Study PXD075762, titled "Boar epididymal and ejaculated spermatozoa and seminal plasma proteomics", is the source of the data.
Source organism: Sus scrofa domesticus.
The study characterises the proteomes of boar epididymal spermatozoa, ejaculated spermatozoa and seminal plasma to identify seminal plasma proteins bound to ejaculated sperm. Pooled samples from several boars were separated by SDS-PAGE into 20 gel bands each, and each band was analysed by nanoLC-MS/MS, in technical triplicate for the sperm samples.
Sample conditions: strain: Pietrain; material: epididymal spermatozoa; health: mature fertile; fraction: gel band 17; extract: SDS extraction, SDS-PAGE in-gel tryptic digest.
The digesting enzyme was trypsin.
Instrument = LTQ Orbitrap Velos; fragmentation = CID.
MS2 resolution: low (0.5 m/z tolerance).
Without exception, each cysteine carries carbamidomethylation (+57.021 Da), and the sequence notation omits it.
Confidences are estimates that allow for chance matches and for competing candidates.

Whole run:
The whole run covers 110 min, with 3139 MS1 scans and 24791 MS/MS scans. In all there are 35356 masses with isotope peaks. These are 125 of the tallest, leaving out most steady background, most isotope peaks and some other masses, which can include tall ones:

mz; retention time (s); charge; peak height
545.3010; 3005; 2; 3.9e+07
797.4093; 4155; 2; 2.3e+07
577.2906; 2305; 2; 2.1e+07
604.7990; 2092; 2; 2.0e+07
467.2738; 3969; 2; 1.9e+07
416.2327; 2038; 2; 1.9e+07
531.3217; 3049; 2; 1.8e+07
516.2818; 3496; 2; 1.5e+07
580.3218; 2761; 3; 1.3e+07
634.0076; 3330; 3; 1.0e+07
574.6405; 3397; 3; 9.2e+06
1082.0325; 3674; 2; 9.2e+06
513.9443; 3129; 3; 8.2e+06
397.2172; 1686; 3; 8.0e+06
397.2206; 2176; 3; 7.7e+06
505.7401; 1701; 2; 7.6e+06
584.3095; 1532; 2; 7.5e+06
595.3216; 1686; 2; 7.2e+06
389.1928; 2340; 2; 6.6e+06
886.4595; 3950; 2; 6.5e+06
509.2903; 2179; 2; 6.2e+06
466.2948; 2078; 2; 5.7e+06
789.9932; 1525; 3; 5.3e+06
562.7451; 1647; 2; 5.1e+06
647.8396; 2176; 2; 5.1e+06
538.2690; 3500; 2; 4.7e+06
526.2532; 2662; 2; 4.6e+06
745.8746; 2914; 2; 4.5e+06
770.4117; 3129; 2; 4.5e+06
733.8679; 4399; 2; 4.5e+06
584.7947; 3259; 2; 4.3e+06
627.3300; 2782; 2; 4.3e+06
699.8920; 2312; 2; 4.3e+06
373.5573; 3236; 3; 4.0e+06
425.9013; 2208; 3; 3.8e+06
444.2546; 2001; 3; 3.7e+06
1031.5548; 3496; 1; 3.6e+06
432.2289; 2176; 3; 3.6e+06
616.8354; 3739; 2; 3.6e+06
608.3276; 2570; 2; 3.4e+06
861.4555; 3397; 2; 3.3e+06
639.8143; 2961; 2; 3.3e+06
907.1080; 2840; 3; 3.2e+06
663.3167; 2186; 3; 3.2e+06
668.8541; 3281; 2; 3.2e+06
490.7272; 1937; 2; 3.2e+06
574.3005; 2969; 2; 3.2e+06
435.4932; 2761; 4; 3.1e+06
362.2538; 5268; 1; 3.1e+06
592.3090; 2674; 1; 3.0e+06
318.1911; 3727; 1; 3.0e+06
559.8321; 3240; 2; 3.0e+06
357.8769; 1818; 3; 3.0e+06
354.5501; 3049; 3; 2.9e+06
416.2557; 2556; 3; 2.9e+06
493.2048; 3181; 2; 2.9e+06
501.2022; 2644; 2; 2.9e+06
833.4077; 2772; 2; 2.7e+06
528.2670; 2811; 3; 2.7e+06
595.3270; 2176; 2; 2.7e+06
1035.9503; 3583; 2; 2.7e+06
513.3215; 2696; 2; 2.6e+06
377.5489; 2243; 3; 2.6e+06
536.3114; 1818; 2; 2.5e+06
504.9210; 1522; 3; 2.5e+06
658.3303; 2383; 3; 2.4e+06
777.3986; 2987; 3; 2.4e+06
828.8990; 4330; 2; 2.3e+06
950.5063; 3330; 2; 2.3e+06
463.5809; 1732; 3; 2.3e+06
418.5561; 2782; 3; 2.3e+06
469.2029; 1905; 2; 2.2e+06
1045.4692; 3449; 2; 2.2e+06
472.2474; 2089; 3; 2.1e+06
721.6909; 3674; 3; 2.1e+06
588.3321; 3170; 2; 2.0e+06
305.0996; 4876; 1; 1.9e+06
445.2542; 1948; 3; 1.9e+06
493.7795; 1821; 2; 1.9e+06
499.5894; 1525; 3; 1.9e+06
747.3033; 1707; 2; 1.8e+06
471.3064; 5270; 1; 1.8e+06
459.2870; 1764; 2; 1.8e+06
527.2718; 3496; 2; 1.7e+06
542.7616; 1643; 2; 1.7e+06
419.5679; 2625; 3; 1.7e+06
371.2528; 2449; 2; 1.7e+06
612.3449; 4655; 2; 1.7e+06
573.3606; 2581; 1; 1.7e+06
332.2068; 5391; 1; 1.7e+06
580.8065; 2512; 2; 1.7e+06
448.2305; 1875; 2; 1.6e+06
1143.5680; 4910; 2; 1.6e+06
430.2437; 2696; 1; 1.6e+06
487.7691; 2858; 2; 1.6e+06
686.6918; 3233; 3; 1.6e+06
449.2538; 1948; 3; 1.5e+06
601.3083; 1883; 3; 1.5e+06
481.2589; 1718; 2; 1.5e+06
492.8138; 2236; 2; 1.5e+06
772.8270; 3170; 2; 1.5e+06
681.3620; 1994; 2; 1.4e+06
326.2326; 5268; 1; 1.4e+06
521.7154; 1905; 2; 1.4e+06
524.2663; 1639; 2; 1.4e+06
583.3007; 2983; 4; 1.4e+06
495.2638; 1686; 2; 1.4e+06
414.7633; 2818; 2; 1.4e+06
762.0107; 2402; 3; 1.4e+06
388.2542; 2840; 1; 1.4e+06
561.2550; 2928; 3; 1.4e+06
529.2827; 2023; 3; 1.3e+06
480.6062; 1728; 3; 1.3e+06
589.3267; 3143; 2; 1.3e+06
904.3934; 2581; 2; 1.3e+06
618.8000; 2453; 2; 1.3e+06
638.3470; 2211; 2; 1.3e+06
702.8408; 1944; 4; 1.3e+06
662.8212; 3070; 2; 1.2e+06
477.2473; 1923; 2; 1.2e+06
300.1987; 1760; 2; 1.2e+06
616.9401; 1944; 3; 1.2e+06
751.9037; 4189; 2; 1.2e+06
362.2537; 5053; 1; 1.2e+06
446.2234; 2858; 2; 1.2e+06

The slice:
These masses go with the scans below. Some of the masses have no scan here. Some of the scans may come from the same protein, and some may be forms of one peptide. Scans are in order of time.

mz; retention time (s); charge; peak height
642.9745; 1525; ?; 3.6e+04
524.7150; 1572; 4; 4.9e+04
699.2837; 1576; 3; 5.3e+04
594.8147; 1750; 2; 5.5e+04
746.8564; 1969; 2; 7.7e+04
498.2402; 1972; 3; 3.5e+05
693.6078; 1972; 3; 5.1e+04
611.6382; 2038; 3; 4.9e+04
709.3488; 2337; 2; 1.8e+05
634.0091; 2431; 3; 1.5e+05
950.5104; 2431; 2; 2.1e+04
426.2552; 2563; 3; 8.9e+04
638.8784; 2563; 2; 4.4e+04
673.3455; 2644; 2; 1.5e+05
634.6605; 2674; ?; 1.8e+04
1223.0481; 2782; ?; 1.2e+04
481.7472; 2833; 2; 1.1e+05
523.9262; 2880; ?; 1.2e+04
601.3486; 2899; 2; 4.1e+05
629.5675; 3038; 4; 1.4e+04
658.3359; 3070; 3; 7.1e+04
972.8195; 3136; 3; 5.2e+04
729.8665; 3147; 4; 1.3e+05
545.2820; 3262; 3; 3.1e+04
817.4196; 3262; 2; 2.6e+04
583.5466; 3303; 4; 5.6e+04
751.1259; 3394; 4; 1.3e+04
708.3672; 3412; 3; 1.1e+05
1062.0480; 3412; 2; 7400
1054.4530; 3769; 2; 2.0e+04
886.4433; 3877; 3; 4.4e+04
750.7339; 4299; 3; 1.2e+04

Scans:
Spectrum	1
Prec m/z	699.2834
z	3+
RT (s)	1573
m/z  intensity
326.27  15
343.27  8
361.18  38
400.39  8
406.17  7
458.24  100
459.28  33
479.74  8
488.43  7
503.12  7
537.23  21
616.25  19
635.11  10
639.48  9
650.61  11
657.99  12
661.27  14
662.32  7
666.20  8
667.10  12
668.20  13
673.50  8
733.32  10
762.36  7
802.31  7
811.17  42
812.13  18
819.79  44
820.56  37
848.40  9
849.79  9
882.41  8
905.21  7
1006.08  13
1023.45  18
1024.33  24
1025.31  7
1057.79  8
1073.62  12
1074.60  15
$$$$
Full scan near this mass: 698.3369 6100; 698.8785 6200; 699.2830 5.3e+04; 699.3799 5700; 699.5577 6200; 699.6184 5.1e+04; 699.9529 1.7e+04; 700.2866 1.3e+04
Candidate: QRDCSSCEPKDCDWRP (prob. 90%)
Protein: Thrombospondin type 1 domain containing 8 (A0A8D0T1I1)
Peaks accounted for: 458.24 is y3, 819.79 is b13++, 459.28 is y3 iso1, 537.23 is y8++, 616.25 is b10-NH3++ or b10-H2O++, 1023.45 is b8, 661.27 is b15+++, 1073.62 is y8, 733.32 is y5, 848.40 is y6, 400.39 is b3, 762.36 is b12++

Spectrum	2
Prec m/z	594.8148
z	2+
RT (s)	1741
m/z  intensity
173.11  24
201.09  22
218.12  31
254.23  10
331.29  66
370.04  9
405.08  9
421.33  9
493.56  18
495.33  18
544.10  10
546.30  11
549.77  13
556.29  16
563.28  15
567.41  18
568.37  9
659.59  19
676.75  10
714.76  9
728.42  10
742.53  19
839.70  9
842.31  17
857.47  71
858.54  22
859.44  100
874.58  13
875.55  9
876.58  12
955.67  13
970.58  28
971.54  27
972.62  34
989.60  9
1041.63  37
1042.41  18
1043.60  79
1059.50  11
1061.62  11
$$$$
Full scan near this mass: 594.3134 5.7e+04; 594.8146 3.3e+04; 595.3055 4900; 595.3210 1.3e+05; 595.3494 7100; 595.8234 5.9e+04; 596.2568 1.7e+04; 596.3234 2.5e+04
Candidate: none found

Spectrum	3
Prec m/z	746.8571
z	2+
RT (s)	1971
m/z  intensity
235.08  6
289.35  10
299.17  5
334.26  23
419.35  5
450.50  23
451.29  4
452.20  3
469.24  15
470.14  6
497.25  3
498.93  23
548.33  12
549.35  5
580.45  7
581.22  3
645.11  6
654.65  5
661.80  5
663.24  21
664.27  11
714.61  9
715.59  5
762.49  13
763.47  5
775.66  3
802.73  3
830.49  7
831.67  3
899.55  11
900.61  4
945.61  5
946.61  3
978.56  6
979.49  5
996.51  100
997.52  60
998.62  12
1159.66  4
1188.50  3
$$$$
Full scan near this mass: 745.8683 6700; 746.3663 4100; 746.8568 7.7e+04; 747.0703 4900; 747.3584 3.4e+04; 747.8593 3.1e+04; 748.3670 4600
Candidate: LGYYPHVDENTGK (prob. 99%)
Protein: Hyaluronidase (SPAM1, A0A8D0XRK2)
Peaks accounted for: 996.51 is y9, 997.52 is y9 iso1, 450.50 is y8++, 498.93 is y9++, 334.26 is b3, 663.24 is y6, 469.24 is a4, 762.49 is y7, 548.33 is y5, 664.27 is y6 iso1, 899.55 is y8, 580.45 is y10++, 830.49 is b7, 978.56 is y9-H2O, 945.61 is b8, 661.80 is y11++, 763.47 is y7 iso1, 549.35 is y5 iso1, 419.35 is y4, 900.61 is y8 iso1, 1159.66 is y10, 1188.50 is b10, 946.61 is b8 iso1, 831.67 is b7 iso1, 497.25 is b4

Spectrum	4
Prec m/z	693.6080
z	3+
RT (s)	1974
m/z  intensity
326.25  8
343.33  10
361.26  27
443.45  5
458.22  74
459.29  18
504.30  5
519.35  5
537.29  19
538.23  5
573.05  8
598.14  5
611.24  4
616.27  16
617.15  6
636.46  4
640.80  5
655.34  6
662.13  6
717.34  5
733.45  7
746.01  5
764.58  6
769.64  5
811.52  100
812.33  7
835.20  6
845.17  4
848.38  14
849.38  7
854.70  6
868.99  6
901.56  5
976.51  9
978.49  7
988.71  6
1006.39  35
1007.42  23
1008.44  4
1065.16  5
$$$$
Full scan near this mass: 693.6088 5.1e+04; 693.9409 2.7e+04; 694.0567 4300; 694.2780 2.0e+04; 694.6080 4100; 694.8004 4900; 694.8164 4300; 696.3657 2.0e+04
Against scan 1, the neutral mass is about 17.03 Da lighter. The peaks in common include that scan's y3, y5, y6 and y8++. Shifted by that mass, divided by the ion's charge: that scan's b8 to 1006.39, b13++ to 811.52.
Candidate: [Gln->pyro-Glu]-QRDCSSCEPKDCDWRP (prob. 90%)
Protein: Thrombospondin type 1 domain containing 8 (A0A8D0T1I1)
Peaks accounted for: 811.52 is b13++, 458.22 is y3, 1006.39 is b8, 1007.42 is b8 iso1, 537.29 is y8++, 459.29 is y3 iso1, 616.27 is b10++, 848.38 is y6, 976.51 is y7, 573.05 is y4, 733.45 is y5, 849.38 is y6 iso1, 717.34 is b6

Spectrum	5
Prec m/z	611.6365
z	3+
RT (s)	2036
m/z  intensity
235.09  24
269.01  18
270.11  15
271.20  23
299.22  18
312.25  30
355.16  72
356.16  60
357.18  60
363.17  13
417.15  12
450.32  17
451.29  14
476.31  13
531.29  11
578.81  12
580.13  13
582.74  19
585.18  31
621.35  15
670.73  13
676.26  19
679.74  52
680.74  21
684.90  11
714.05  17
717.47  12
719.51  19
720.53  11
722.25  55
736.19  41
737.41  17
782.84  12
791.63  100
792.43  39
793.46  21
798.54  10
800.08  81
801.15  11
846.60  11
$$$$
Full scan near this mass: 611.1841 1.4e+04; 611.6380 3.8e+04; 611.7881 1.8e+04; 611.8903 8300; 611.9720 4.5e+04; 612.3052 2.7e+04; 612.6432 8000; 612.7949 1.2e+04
Candidate: SM[Oxidation]QLGLHTQTVSCLNK (prob. 40%)
Protein: Actin-like protein 7A (ACTL7A, A0A8D1FNL3), if the peptide is right
Peaks accounted for: 800.08 is y14++, 679.74 is y12++, 736.19 is y13++, 235.09 is b2, 582.74 is y15+++, 621.35 is y5, 363.17 is b3, 476.31 is b4

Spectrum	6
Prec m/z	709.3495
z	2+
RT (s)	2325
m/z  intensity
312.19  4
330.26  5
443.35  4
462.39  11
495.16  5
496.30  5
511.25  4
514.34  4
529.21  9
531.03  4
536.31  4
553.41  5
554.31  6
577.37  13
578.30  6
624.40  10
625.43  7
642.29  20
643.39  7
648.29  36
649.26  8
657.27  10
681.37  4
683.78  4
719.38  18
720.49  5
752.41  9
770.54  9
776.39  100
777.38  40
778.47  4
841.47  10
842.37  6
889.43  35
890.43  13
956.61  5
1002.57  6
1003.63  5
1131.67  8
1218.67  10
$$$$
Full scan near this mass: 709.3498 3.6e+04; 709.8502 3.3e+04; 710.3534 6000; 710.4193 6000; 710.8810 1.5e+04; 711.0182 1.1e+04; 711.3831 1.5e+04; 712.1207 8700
Candidate: AQSELLGAADEASR (prob. 99%)
Protein: ATP synthase F(1) complex subunit delta, mitochondrial (A0A8D1ULM4)
Peaks accounted for: 776.39 is y8, 777.38 is y8 iso1, 648.29 is y6, 889.43 is y9, 642.29 is b6, 719.38 is y7, 890.43 is y9 iso1, 577.37 is y5, 462.39 is y4, 841.47 is b9, 1218.67 is y12, 624.40 is b6-H2O, 770.54 is b8, 529.21 is b5, 752.41 is b8-H2O, 1131.67 is y11, 649.26 is y6 iso1, 643.39 is b6 iso1, 842.37 is b9 iso1, 1002.57 is y10, 578.30 is y5 iso1, 1003.63 is y10 iso1, 956.61 is b10, 720.49 is y7 iso1, 511.25 is b5-H2O, 681.37 is b7-H2O

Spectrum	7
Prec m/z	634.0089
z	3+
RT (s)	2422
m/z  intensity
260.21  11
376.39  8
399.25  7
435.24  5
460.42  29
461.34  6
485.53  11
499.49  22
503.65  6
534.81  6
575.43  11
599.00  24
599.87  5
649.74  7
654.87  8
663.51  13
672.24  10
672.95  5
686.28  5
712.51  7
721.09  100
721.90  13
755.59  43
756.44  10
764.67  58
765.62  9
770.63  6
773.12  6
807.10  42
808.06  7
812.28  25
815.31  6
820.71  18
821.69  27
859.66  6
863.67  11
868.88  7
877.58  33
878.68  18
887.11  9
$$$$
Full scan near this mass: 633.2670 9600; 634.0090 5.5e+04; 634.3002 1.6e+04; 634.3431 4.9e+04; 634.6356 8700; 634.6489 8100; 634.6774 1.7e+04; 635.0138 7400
Candidate: RIERELAEAQEDSILK (prob. 99%)
Protein: ATP synthase F(0) complex subunit e, mitochondrial (ATP5ME, Q9MYT8)
Peaks accounted for: 721.09 is b12++, 764.67 is b13++, 755.59 is b13-H2O++, 807.10 is y14-H2O++, 877.58 is b15++, 460.42 is y4, 599.00 is b10++, 499.49 is b8++, 663.51 is b11++, 863.67 is y15-H2O++, 260.21 is y2, 575.43 is y5, 399.25 is b3, 534.81 is b9++, 461.34 is y4 iso1, 686.28 is y6-H2O

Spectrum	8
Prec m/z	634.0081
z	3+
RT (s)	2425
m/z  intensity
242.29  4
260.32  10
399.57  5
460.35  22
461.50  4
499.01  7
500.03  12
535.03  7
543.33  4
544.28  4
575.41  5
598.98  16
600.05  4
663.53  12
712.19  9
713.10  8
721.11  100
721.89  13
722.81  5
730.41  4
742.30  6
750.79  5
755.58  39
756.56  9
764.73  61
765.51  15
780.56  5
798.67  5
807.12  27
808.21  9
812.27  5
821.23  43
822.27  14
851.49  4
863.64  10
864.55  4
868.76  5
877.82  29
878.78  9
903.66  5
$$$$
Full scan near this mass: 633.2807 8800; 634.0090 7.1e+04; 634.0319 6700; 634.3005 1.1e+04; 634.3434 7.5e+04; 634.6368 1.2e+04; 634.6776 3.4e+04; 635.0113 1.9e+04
Same precursor as scan 7 and at about the same time. The peaks in common include scan 7's b10++, b11++, b12++, b13++, b15++, y2, y4 and y5.
Candidate: RIERELAEAQEDSILK (prob. 99%)
Protein: ATP synthase F(0) complex subunit e, mitochondrial (ATP5ME, Q9MYT8)
Peaks accounted for: 721.11 is b12++, 764.73 is b13++, 821.23 is b14++, 755.58 is b13-H2O++, 877.82 is b15++, 807.12 is y14-H2O++, 460.35 is y4, 598.98 is b10++, 663.53 is b11++, 260.32 is y2, 863.64 is y15-H2O++, 712.19 is b12-H2O++, 535.03 is b9++, 903.66 is y8, 780.56 is b6-NH3, 575.41 is y5, 543.33 is y10-H2O++, 461.50 is y4 iso1, 851.49 is b7-NH3

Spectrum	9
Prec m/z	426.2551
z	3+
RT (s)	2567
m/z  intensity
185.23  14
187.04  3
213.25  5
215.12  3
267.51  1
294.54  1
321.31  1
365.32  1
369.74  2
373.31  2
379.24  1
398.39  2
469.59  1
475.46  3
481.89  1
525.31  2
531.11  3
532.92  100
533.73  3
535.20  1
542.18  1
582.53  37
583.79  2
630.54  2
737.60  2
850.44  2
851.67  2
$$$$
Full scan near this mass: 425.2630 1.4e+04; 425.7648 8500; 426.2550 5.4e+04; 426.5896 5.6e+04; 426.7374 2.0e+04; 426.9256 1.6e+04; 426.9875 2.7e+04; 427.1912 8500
Candidate: IVDVIGEKIYK (prob. 99%)
Protein: cAMP-dependent protein kinase type II-alpha regulatory subunit (PRKAR2A, C1PIG4)
Peaks accounted for: 532.92 is y9++, 582.53 is y10++, 185.23 is a2, 213.25 is b2, 850.44 is y7

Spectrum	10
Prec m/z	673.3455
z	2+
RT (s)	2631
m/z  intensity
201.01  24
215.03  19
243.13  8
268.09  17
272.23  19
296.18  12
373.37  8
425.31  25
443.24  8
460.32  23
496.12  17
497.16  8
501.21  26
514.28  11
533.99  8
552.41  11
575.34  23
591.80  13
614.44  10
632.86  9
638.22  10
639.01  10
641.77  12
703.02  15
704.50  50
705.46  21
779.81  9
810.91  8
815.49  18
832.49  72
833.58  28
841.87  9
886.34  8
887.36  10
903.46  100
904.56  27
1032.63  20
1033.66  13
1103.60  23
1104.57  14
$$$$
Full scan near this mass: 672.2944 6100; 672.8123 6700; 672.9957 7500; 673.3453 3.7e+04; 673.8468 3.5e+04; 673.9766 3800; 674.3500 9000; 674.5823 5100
Against scan 8, this peptide measures about 554.33 Da lighter. Shared peaks include that scan's y4, y5 and y8.
Candidate: ELAEAQEDSILK (prob. 99%)
Protein: ATP synthase F(0) complex subunit e, mitochondrial (ATP5ME, Q9MYT8)
Peaks accounted for: 903.46 is y8, 832.49 is y7, 704.50 is y6, 833.58 is y7 iso1, 904.56 is y8 iso1, 425.31 is b4-H2O, 575.34 is y5, 460.32 is y4, 1103.60 is y10, 705.46 is y6 iso1, 1032.63 is y9, 215.03 is a2, 815.49 is y7-NH3, 1104.57 is y10 iso1, 1033.66 is y9 iso1, 296.18 is b3-H2O, 514.28 is b5, 552.41 is y10++, 443.24 is b4, 243.13 is b2, 373.37 is y3, 886.34 is b8

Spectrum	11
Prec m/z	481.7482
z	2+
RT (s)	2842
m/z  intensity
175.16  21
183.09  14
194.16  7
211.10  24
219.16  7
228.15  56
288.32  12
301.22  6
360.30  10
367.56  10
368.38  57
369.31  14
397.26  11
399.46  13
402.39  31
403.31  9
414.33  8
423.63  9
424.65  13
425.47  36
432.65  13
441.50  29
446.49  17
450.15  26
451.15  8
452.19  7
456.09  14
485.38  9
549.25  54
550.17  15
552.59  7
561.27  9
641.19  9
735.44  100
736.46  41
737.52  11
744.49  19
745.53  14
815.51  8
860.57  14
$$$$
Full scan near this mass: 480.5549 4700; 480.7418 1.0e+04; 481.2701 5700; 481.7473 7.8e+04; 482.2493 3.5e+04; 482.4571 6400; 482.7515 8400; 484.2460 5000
Candidate: LNWM[Oxidation]NLR (prob. 95%)
Protein: Retinal rod rhodopsin-sensitive cGMP 3',5'-cyclic phosphodiesterase subunit delta (PDE6D, A0A480V9G7)
Peaks accounted for: 735.44 is y5, 368.38 is y5++, 228.15 is b2, 549.25 is y4, 736.46 is y5 iso1, 425.47 is y6++, 402.39 is y3, 211.10 is b2-NH3, 175.16 is y1, 550.17 is y4 iso1, 288.32 is y2, 397.26 is b3-NH3, 403.31 is y3 iso1, 561.27 is b4, 414.33 is b3

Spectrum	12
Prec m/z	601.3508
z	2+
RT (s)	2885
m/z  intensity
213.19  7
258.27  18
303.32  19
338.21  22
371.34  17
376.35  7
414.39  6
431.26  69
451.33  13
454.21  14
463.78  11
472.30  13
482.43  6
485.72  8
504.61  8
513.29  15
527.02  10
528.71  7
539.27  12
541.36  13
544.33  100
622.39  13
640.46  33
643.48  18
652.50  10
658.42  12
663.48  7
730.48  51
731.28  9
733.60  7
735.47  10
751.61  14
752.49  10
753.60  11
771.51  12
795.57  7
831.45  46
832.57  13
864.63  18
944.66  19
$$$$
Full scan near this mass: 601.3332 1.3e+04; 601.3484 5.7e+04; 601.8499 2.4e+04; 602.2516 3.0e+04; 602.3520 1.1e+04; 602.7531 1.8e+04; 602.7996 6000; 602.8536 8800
Candidate: SAVLTSVLQQR (prob. 99%)
Protein: Membrane cofactor protein (LOC100736569, A0A8D1VQH9)
Peaks accounted for: 544.33 is y4, 431.26 is y3, 730.48 is y6, 831.45 is y7, 640.46 is b7-H2O, 303.32 is y2, 944.66 is y8, 643.48 is y5, 258.27 is b3, 371.34 is b4, 541.36 is b6-H2O, 472.30 is b5, 832.57 is y7 iso1, 771.51 is b8, 658.42 is b7, 731.28 is y6 iso1, 414.39 is y3-NH3

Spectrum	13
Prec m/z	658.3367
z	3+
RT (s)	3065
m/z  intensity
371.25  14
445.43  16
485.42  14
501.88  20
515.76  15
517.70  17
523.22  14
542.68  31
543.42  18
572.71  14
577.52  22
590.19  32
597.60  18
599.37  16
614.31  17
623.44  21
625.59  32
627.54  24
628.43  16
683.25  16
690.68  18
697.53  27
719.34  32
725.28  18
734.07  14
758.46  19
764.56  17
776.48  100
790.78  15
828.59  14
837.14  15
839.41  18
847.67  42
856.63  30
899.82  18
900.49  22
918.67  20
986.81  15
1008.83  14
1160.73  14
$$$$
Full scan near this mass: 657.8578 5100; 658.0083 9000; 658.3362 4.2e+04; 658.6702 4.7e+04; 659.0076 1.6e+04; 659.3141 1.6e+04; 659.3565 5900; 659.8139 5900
Against scan 6, the neutral mass is about 555.30 Da heavier. The peaks in common include scan 6's y5, y7 and y8.
Candidate: ANLEKAQSELLGAADEASR (prob. 90%)
Protein: ATP synthase F(1) complex subunit delta, mitochondrial (A0A8D1ULM4)
Peaks accounted for: 776.48 is y8, 847.67 is b17-H2O++, 719.34 is y7, 542.68 is b10++, 856.63 is b17++, 627.54 is b6, 577.52 is y5, 501.88 is y10++, 758.46 is y8-H2O, 445.43 is y9++

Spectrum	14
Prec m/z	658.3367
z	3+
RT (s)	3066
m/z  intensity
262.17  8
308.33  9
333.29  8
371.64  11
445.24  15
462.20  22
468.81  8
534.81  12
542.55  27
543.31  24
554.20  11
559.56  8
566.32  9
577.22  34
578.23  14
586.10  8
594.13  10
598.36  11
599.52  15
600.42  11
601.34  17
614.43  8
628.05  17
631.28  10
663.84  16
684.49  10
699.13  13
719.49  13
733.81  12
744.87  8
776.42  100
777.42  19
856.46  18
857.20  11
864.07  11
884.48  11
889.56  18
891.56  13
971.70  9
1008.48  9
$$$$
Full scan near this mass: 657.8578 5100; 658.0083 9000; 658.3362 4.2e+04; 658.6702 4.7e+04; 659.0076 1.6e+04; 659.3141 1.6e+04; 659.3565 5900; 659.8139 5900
Same precursor as scan 13 and at about the same time. Recurring here: that scan's b17++, y5, y7 and y8.
Candidate: ANLEKAQSELLGAADEASR (prob. 99%)
Protein: ATP synthase F(1) complex subunit delta, mitochondrial (A0A8D1ULM4)
Peaks accounted for: 776.42 is y8, 577.22 is y5, 462.20 is y4, 777.42 is y8 iso1, 856.46 is b17++, 889.56 is y9, 628.05 is b12++, 663.84 is b13++, 445.24 is y9++ or y4-NH3, 599.52 is b11++, 578.23 is y5 iso1, 699.13 is b14++, 719.49 is y7, 631.28 is y6-NH3, 566.32 is y11++, 971.70 is b9, 333.29 is y3, 262.17 is y2

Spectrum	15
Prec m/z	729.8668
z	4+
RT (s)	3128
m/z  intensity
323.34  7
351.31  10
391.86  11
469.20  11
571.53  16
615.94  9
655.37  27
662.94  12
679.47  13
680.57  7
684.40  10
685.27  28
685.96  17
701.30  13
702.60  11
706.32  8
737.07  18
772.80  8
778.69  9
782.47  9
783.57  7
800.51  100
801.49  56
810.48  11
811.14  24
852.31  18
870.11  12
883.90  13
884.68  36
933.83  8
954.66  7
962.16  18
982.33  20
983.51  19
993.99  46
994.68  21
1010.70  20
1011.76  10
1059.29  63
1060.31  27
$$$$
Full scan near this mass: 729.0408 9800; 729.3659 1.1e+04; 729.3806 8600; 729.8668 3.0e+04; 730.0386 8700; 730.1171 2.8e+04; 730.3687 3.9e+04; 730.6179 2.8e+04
Candidate: SREVVGTAPGPVFM[Oxidation]DSENLVQVRPCR (prob. 90%)
Protein: Thrombospondin type 1 domain containing 8 (A0A8D0T1I1)
Peaks accounted for: 800.51 is b8, 1059.29 is y18++, 801.49 is b8 iso1, 655.37 is y16+++, 1010.70 is y17++, 982.33 is y16++, 737.07 is y12++, 571.53 is y9++ or b5, 883.90 is y14++, 679.47 is y11++, 810.48 is y13++, 782.47 is b8-H2O, 933.83 is y15++, 954.66 is b10

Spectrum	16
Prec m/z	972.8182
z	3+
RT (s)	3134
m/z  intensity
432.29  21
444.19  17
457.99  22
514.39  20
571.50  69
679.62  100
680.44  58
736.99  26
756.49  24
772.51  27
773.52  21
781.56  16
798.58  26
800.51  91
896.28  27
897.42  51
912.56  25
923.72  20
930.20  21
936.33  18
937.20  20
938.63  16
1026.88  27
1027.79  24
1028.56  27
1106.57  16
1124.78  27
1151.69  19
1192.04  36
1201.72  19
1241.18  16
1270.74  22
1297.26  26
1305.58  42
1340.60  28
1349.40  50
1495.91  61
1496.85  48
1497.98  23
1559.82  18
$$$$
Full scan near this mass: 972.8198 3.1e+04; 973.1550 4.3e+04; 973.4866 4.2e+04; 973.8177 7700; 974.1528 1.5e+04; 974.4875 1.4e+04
The same neutral mass as scan 15, at another charge and at about the same time. Recurring here: that scan's b8, y11++ and y12++.
Candidate: SREVVGTAPGPVFM[Oxidation]DSENLVQVRPCR (prob. 85%); alternatively SREVVGTAP[Oxidation]GPVFMDSENLVQVRPCR (prob. 5%)
Protein: Thrombospondin type 1 domain containing 8 (A0A8D0T1I1)
Fragments explained for the first candidate: 679.62 is y11++, 800.51 is b8, 571.50 is b5 or y9++, 897.42 is b9, 1124.78 is y9-NH3, 736.99 is y12++, 798.58 is y6-NH3, 1270.74 is y10, 457.99 is y7++, 432.29 is y3, 514.39 is y8++, 1559.82 is b15, 1106.57 is b21-H2O++

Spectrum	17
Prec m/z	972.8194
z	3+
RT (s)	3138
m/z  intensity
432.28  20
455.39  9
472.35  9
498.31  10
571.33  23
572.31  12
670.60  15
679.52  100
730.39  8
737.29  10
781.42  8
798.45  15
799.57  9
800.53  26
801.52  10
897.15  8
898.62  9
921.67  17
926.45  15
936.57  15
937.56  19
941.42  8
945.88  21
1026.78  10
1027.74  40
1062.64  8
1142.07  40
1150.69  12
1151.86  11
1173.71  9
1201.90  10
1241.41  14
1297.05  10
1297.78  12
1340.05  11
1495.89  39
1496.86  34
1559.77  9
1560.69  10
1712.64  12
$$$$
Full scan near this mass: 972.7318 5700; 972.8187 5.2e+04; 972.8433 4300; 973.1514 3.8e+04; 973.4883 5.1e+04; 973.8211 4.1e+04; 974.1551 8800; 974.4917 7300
Same precursor as scan 16 and at about the same time. Shared peaks include that scan's b8, b15, y3 and y11++.
Candidate: SREVVGTAPGPVFM[Oxidation]DSENLVQVRPCR (prob. 90%)
Protein: Thrombospondin type 1 domain containing 8 (A0A8D0T1I1)
Peaks accounted for: 679.52 is y11++, 1027.74 is y8, 800.53 is b8, 571.33 is b5 or y4-NH3, 945.88 is b18++, 432.28 is y3, 937.56 is b10-NH3, 936.57 is b10-H2O or b18-H2O++, 798.45 is y6-NH3, 1297.78 is b13, 1150.69 is b12, 1151.86 is b12 iso1, 1560.69 is b15 iso1, 801.52 is b8 iso1, 1559.77 is b15, 455.39 is b4-NH3, 472.35 is b4, 799.57 is y6-NH3 iso1, 1173.71 is y21++, 730.39 is y19+++

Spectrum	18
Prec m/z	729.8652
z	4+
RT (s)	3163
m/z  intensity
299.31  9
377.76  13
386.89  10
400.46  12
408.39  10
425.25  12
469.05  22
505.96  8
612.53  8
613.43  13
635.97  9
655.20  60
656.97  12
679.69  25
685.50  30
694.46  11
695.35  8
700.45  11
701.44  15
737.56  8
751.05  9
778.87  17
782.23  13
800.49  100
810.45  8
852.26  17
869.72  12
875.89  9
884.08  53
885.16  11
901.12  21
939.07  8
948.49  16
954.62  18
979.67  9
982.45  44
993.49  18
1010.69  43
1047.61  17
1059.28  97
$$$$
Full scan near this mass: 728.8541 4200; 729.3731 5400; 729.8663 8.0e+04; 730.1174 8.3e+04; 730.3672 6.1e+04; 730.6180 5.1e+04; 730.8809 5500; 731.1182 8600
Same precursor as scan 15. Shared peaks include that scan's b8, b10, y13++, y14++, y16++, y16+++, y17++ and y18++.
Candidate: SREVVGTAPGPVFM[Oxidation]DSENLVQVRPCR (prob. 90%)
Protein: Thrombospondin type 1 domain containing 8 (A0A8D0T1I1)
Peaks accounted for: 800.49 is b8, 1059.28 is y18++, 655.20 is y16+++, 884.08 is y14++, 982.45 is y16++, 1010.69 is y17++, 954.62 is b10, 408.39 is y6++, 635.97 is y10++, 810.45 is y13++

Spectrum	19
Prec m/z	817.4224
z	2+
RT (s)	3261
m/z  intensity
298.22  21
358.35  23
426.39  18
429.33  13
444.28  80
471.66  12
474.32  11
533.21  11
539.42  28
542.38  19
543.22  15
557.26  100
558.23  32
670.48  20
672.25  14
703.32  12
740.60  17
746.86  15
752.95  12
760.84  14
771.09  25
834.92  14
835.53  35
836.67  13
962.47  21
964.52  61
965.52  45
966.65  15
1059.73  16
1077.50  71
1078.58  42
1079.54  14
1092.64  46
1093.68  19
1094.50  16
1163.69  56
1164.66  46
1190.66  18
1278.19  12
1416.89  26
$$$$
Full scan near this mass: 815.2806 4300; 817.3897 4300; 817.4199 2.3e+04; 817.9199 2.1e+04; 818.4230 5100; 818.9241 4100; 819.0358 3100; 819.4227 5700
Candidate: DLEIAKEYDLPEAK (prob. 99%)
Protein: Outer dynein arm-docking complex subunit 4 (A0A8D1T7N7)
Peaks accounted for: 557.26 is y5, 444.28 is y4, 1077.50 is b9, 964.52 is y8, 1163.69 is y10, 1164.66 is y10 iso1, 1092.64 is y9, 965.52 is y8 iso1, 1078.58 is b9 iso1, 835.53 is y7, 558.23 is y5 iso1, 539.42 is y5-H2O or b9++, 1416.89 is b12, 358.35 is b3, 962.47 is b8, 670.48 is b6, 542.38 is b5, 1093.68 is y9 iso1, 1190.66 is b10, 426.39 is y4-H2O, 836.67 is y7 iso1

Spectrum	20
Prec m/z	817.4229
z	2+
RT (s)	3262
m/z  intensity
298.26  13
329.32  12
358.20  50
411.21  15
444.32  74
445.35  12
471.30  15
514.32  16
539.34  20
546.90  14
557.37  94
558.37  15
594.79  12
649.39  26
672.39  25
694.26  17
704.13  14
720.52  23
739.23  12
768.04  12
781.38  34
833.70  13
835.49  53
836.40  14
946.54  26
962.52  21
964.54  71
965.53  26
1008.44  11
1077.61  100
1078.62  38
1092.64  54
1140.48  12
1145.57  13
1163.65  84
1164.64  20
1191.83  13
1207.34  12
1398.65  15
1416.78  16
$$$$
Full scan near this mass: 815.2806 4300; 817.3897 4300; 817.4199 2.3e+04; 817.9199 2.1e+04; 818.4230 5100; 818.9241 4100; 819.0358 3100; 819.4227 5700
Same precursor as scan 19 and at about the same time. The peaks in common include that scan's b9, b12, y4, y5, y7, y8, y9 and y10.
Candidate: DLEIAKEYDLPEAK (prob. 99%)
Protein: Outer dynein arm-docking complex subunit 4 (A0A8D1T7N7)
Peaks accounted for: 1077.61 is b9, 557.37 is y5, 1163.65 is y10, 444.32 is y4, 964.54 is y8, 1092.64 is y9, 835.49 is y7, 358.20 is b3, 1078.62 is b9 iso1, 781.38 is b7-H2O, 946.54 is y8-H2O, 965.53 is y8 iso1, 672.39 is y6, 962.52 is b8, 539.34 is y5-H2O or b9++, 1164.64 is y10 iso1, 1416.78 is b12, 514.32 is a5, 1398.65 is b12-H2O, 558.37 is y5 iso1, 471.30 is b4, 546.90 is y9++, 836.40 is y7 iso1, 1145.57 is y10-H2O, 445.35 is y4 iso1, 329.32 is y3-H2O

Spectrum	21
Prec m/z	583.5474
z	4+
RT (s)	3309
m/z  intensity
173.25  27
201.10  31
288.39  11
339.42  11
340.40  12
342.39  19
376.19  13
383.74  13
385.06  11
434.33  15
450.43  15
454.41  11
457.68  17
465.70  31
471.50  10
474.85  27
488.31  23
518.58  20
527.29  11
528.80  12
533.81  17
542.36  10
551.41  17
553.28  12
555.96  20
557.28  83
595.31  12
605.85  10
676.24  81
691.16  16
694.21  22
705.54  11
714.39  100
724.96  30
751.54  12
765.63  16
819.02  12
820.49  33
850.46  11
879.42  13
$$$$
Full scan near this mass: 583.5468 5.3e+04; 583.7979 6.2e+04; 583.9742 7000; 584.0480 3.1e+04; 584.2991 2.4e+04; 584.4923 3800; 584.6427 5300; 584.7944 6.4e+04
Candidate: none found

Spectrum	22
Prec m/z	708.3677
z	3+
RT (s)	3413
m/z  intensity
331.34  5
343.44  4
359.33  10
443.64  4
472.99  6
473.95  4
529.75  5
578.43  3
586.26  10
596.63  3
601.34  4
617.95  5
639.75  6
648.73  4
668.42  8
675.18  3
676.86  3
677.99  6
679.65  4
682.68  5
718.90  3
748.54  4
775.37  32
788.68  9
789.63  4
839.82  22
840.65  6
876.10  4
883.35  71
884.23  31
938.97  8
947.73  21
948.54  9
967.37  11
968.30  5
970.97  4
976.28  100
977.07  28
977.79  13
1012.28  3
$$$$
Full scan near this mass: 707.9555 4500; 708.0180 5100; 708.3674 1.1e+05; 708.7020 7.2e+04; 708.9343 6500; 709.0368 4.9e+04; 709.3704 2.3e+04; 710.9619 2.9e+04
Candidate: TAGESENTYILRPIFQQR (prob. 99%)
Protein: choline-phosphate cytidylyltransferase (DYNLT2B, A0A4X1TXA1)
Peaks accounted for: 976.28 is y16++, 883.35 is y14++, 775.37 is y12++, 839.82 is y13++, 947.73 is y15++, 967.37 is y16-H2O++ or y16-NH3++, 359.33 is b4, 586.26 is y9++, 788.68 is y6, 668.42 is b12++, 789.63 is y6 iso1, 578.43 is y4

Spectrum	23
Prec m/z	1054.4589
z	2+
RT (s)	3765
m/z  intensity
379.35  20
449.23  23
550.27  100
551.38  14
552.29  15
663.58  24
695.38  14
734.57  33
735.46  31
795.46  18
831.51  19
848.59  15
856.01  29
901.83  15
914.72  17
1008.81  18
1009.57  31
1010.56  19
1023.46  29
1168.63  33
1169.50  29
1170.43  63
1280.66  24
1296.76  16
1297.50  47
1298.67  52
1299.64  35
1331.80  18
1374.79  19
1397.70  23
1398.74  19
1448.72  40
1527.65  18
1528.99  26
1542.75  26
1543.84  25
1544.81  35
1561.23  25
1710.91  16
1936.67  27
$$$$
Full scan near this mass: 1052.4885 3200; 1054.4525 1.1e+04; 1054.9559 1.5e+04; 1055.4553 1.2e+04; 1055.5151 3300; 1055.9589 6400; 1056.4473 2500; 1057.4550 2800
Candidate: SNSLYFVQCCN[Deamidated]AITCNR (prob. 45%); alternatively SNSLYFVQ[Deamidated]CCNAITCNR (prob. 25%); alternatively SNSLYFVQCCNAITCNR picked at isotope +1 (prob. 20%); alternatively SN[Deamidated]SLYFVQCCNAITCNR (prob. 10%)
Protein: UPAR/Ly6 domain-containing protein (A0A8D2C2K2)
Fragments explained for the first candidate: 550.27 is y4, 1297.50 is y10, 734.57 is y6, 1009.57 is y8, 663.58 is y5, 1280.66 is y10-NH3, 449.23 is y3, 1374.79 is b11, 831.51 is y7-H2O, 1010.56 is y8 iso1, 551.38 is y4 iso1, 695.38 is b6-NH3

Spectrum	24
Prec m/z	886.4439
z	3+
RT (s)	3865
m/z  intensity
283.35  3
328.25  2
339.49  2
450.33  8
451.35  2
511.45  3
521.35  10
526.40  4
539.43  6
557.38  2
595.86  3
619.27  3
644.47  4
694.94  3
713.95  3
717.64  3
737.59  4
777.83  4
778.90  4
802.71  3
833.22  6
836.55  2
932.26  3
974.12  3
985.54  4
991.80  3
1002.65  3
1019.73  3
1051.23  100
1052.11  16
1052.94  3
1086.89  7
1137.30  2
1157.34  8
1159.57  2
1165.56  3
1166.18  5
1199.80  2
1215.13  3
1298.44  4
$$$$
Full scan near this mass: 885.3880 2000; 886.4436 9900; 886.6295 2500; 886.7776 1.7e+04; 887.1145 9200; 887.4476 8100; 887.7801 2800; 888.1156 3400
Candidate: EVVGTAPGPVFMDSENLVQVRPCR (prob. 90%)
Protein: Thrombospondin type 1 domain containing 8 (A0A8D0T1I1)
Peaks accounted for: 1051.23 is y18++, 1157.34 is y21-NH3++, 1002.65 is y17++, 974.12 is y16++, 802.71 is y13++, 1215.13 is y22++, 1165.56 is y21++, 1137.30 is y20++, 557.38 is b6, 328.25 is b3

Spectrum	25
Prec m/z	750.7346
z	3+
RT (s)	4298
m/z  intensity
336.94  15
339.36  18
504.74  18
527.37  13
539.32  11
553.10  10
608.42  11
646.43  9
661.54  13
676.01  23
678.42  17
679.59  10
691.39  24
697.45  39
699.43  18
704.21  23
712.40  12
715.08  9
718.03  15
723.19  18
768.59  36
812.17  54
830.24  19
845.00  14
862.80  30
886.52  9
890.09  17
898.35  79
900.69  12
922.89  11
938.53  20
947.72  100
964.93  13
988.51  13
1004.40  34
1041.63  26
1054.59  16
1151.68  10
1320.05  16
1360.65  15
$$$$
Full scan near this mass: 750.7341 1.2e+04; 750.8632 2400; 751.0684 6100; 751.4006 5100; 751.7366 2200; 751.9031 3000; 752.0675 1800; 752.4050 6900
Candidate: AATIVATSEGSLWGLDRVTFR (prob. 99%)
Protein: cAMP-dependent protein kinase type II-alpha regulatory subunit (PRKAR2A, C1PIG4)
Peaks accounted for: 947.72 is y17++, 898.35 is y16++, 812.17 is y14++, 697.45 is b8-H2O or y19-H2O+++, 768.59 is y13++, 1004.40 is y18++, 862.80 is y15++, 704.21 is y12++, 938.53 is y17-H2O++, 678.42 is y5, 1054.59 is y19++, 988.51 is b11, 964.93 is b19++, 527.37 is b6, 679.59 is y5 iso1

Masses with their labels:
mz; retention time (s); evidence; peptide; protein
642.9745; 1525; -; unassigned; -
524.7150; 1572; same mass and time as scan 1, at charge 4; QRDCSSCEPKDCDWRP; Thrombospondin type 1 domain containing 8 (A0A8D0T1I1)
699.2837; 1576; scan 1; QRDCSSCEPKDCDWRP; Thrombospondin type 1 domain containing 8 (A0A8D0T1I1)
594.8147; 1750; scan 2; unassigned; -
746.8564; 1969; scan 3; LGYYPHVDENTGK; SPAM1
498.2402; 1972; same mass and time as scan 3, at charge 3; LGYYPHVDENTGK; SPAM1
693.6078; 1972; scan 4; [Gln->pyro-Glu]-QRDCSSCEPKDCDWRP; Thrombospondin type 1 domain containing 8 (A0A8D0T1I1)
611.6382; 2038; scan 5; SM[Oxidation]QLGLHTQTVSCLNK (only a guess); ACTL7A, if the peptide is right
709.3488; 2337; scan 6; AQSELLGAADEASR; ATP synthase F(1) complex subunit delta, mitochondrial (A0A8D1ULM4)
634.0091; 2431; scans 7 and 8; RIERELAEAQEDSILK; ATP5ME
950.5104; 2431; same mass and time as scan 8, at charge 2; RIERELAEAQEDSILK; ATP5ME
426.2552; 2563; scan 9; IVDVIGEKIYK; PRKAR2A
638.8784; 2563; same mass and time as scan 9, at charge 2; IVDVIGEKIYK; PRKAR2A
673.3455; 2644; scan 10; ELAEAQEDSILK; ATP5ME
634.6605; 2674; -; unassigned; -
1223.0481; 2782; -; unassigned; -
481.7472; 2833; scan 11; LNWM[Oxidation]NLR; PDE6D
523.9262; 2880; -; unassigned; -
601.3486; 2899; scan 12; SAVLTSVLQQR; Membrane cofactor protein (A0A8D1VQH9)
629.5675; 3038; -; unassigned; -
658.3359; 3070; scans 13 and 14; ANLEKAQSELLGAADEASR; ATP synthase F(1) complex subunit delta, mitochondrial (A0A8D1ULM4)
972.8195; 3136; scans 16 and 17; SREVVGTAPGPVFM[Oxidation]DSENLVQVRPCR; Thrombospondin type 1 domain containing 8 (A0A8D0T1I1)
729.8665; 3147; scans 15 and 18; SREVVGTAPGPVFM[Oxidation]DSENLVQVRPCR; Thrombospondin type 1 domain containing 8 (A0A8D0T1I1)
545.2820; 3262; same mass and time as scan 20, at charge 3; DLEIAKEYDLPEAK; Outer dynein arm-docking complex subunit 4 (A0A8D1T7N7)
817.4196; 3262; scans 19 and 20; DLEIAKEYDLPEAK; Outer dynein arm-docking complex subunit 4 (A0A8D1T7N7)
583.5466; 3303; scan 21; unassigned; -
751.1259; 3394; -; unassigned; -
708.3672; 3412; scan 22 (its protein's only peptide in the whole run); TAGESENTYILRPIFQQR; DYNLT2B (rests on one peptide)
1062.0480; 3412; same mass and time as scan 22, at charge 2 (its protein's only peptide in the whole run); TAGESENTYILRPIFQQR; DYNLT2B (rests on one peptide)
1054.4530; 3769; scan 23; SNSLYFVQCCN[Deamidated]AITCNR (modification uncertain); UPAR/Ly6 domain-containing protein (A0A8D2C2K2)
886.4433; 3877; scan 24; EVVGTAPGPVFMDSENLVQVRPCR; Thrombospondin type 1 domain containing 8 (A0A8D0T1I1)
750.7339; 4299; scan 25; AATIVATSEGSLWGLDRVTFR; PRKAR2A

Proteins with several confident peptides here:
- Scans 1, 4, 15, 16, 17, 18 and 24: 3 peptides of Thrombospondin type 1 domain containing 8 (A0A8D0T1I1). These scans cover residues 75-116 of its 116 residues.
- Scans 6, 13 and 14: 2 peptides of ATP synthase F(1) complex subunit delta, mitochondrial (A0A8D1ULM4). These scans cover residues 143-161 of its 179 residues.
- Scans 7, 8 and 10: 2 peptides of ATP synthase F(0) complex subunit e, mitochondrial (ATP5ME, Q9MYT8). These scans cover residues 56-71 of its 71 residues.
- Scans 9 and 25: 2 peptides of cAMP-dependent protein kinase type II-alpha regulatory subunit (PRKAR2A, C1PIG4). These scans cover residues 215-235 and 270-280 of its 401 residues.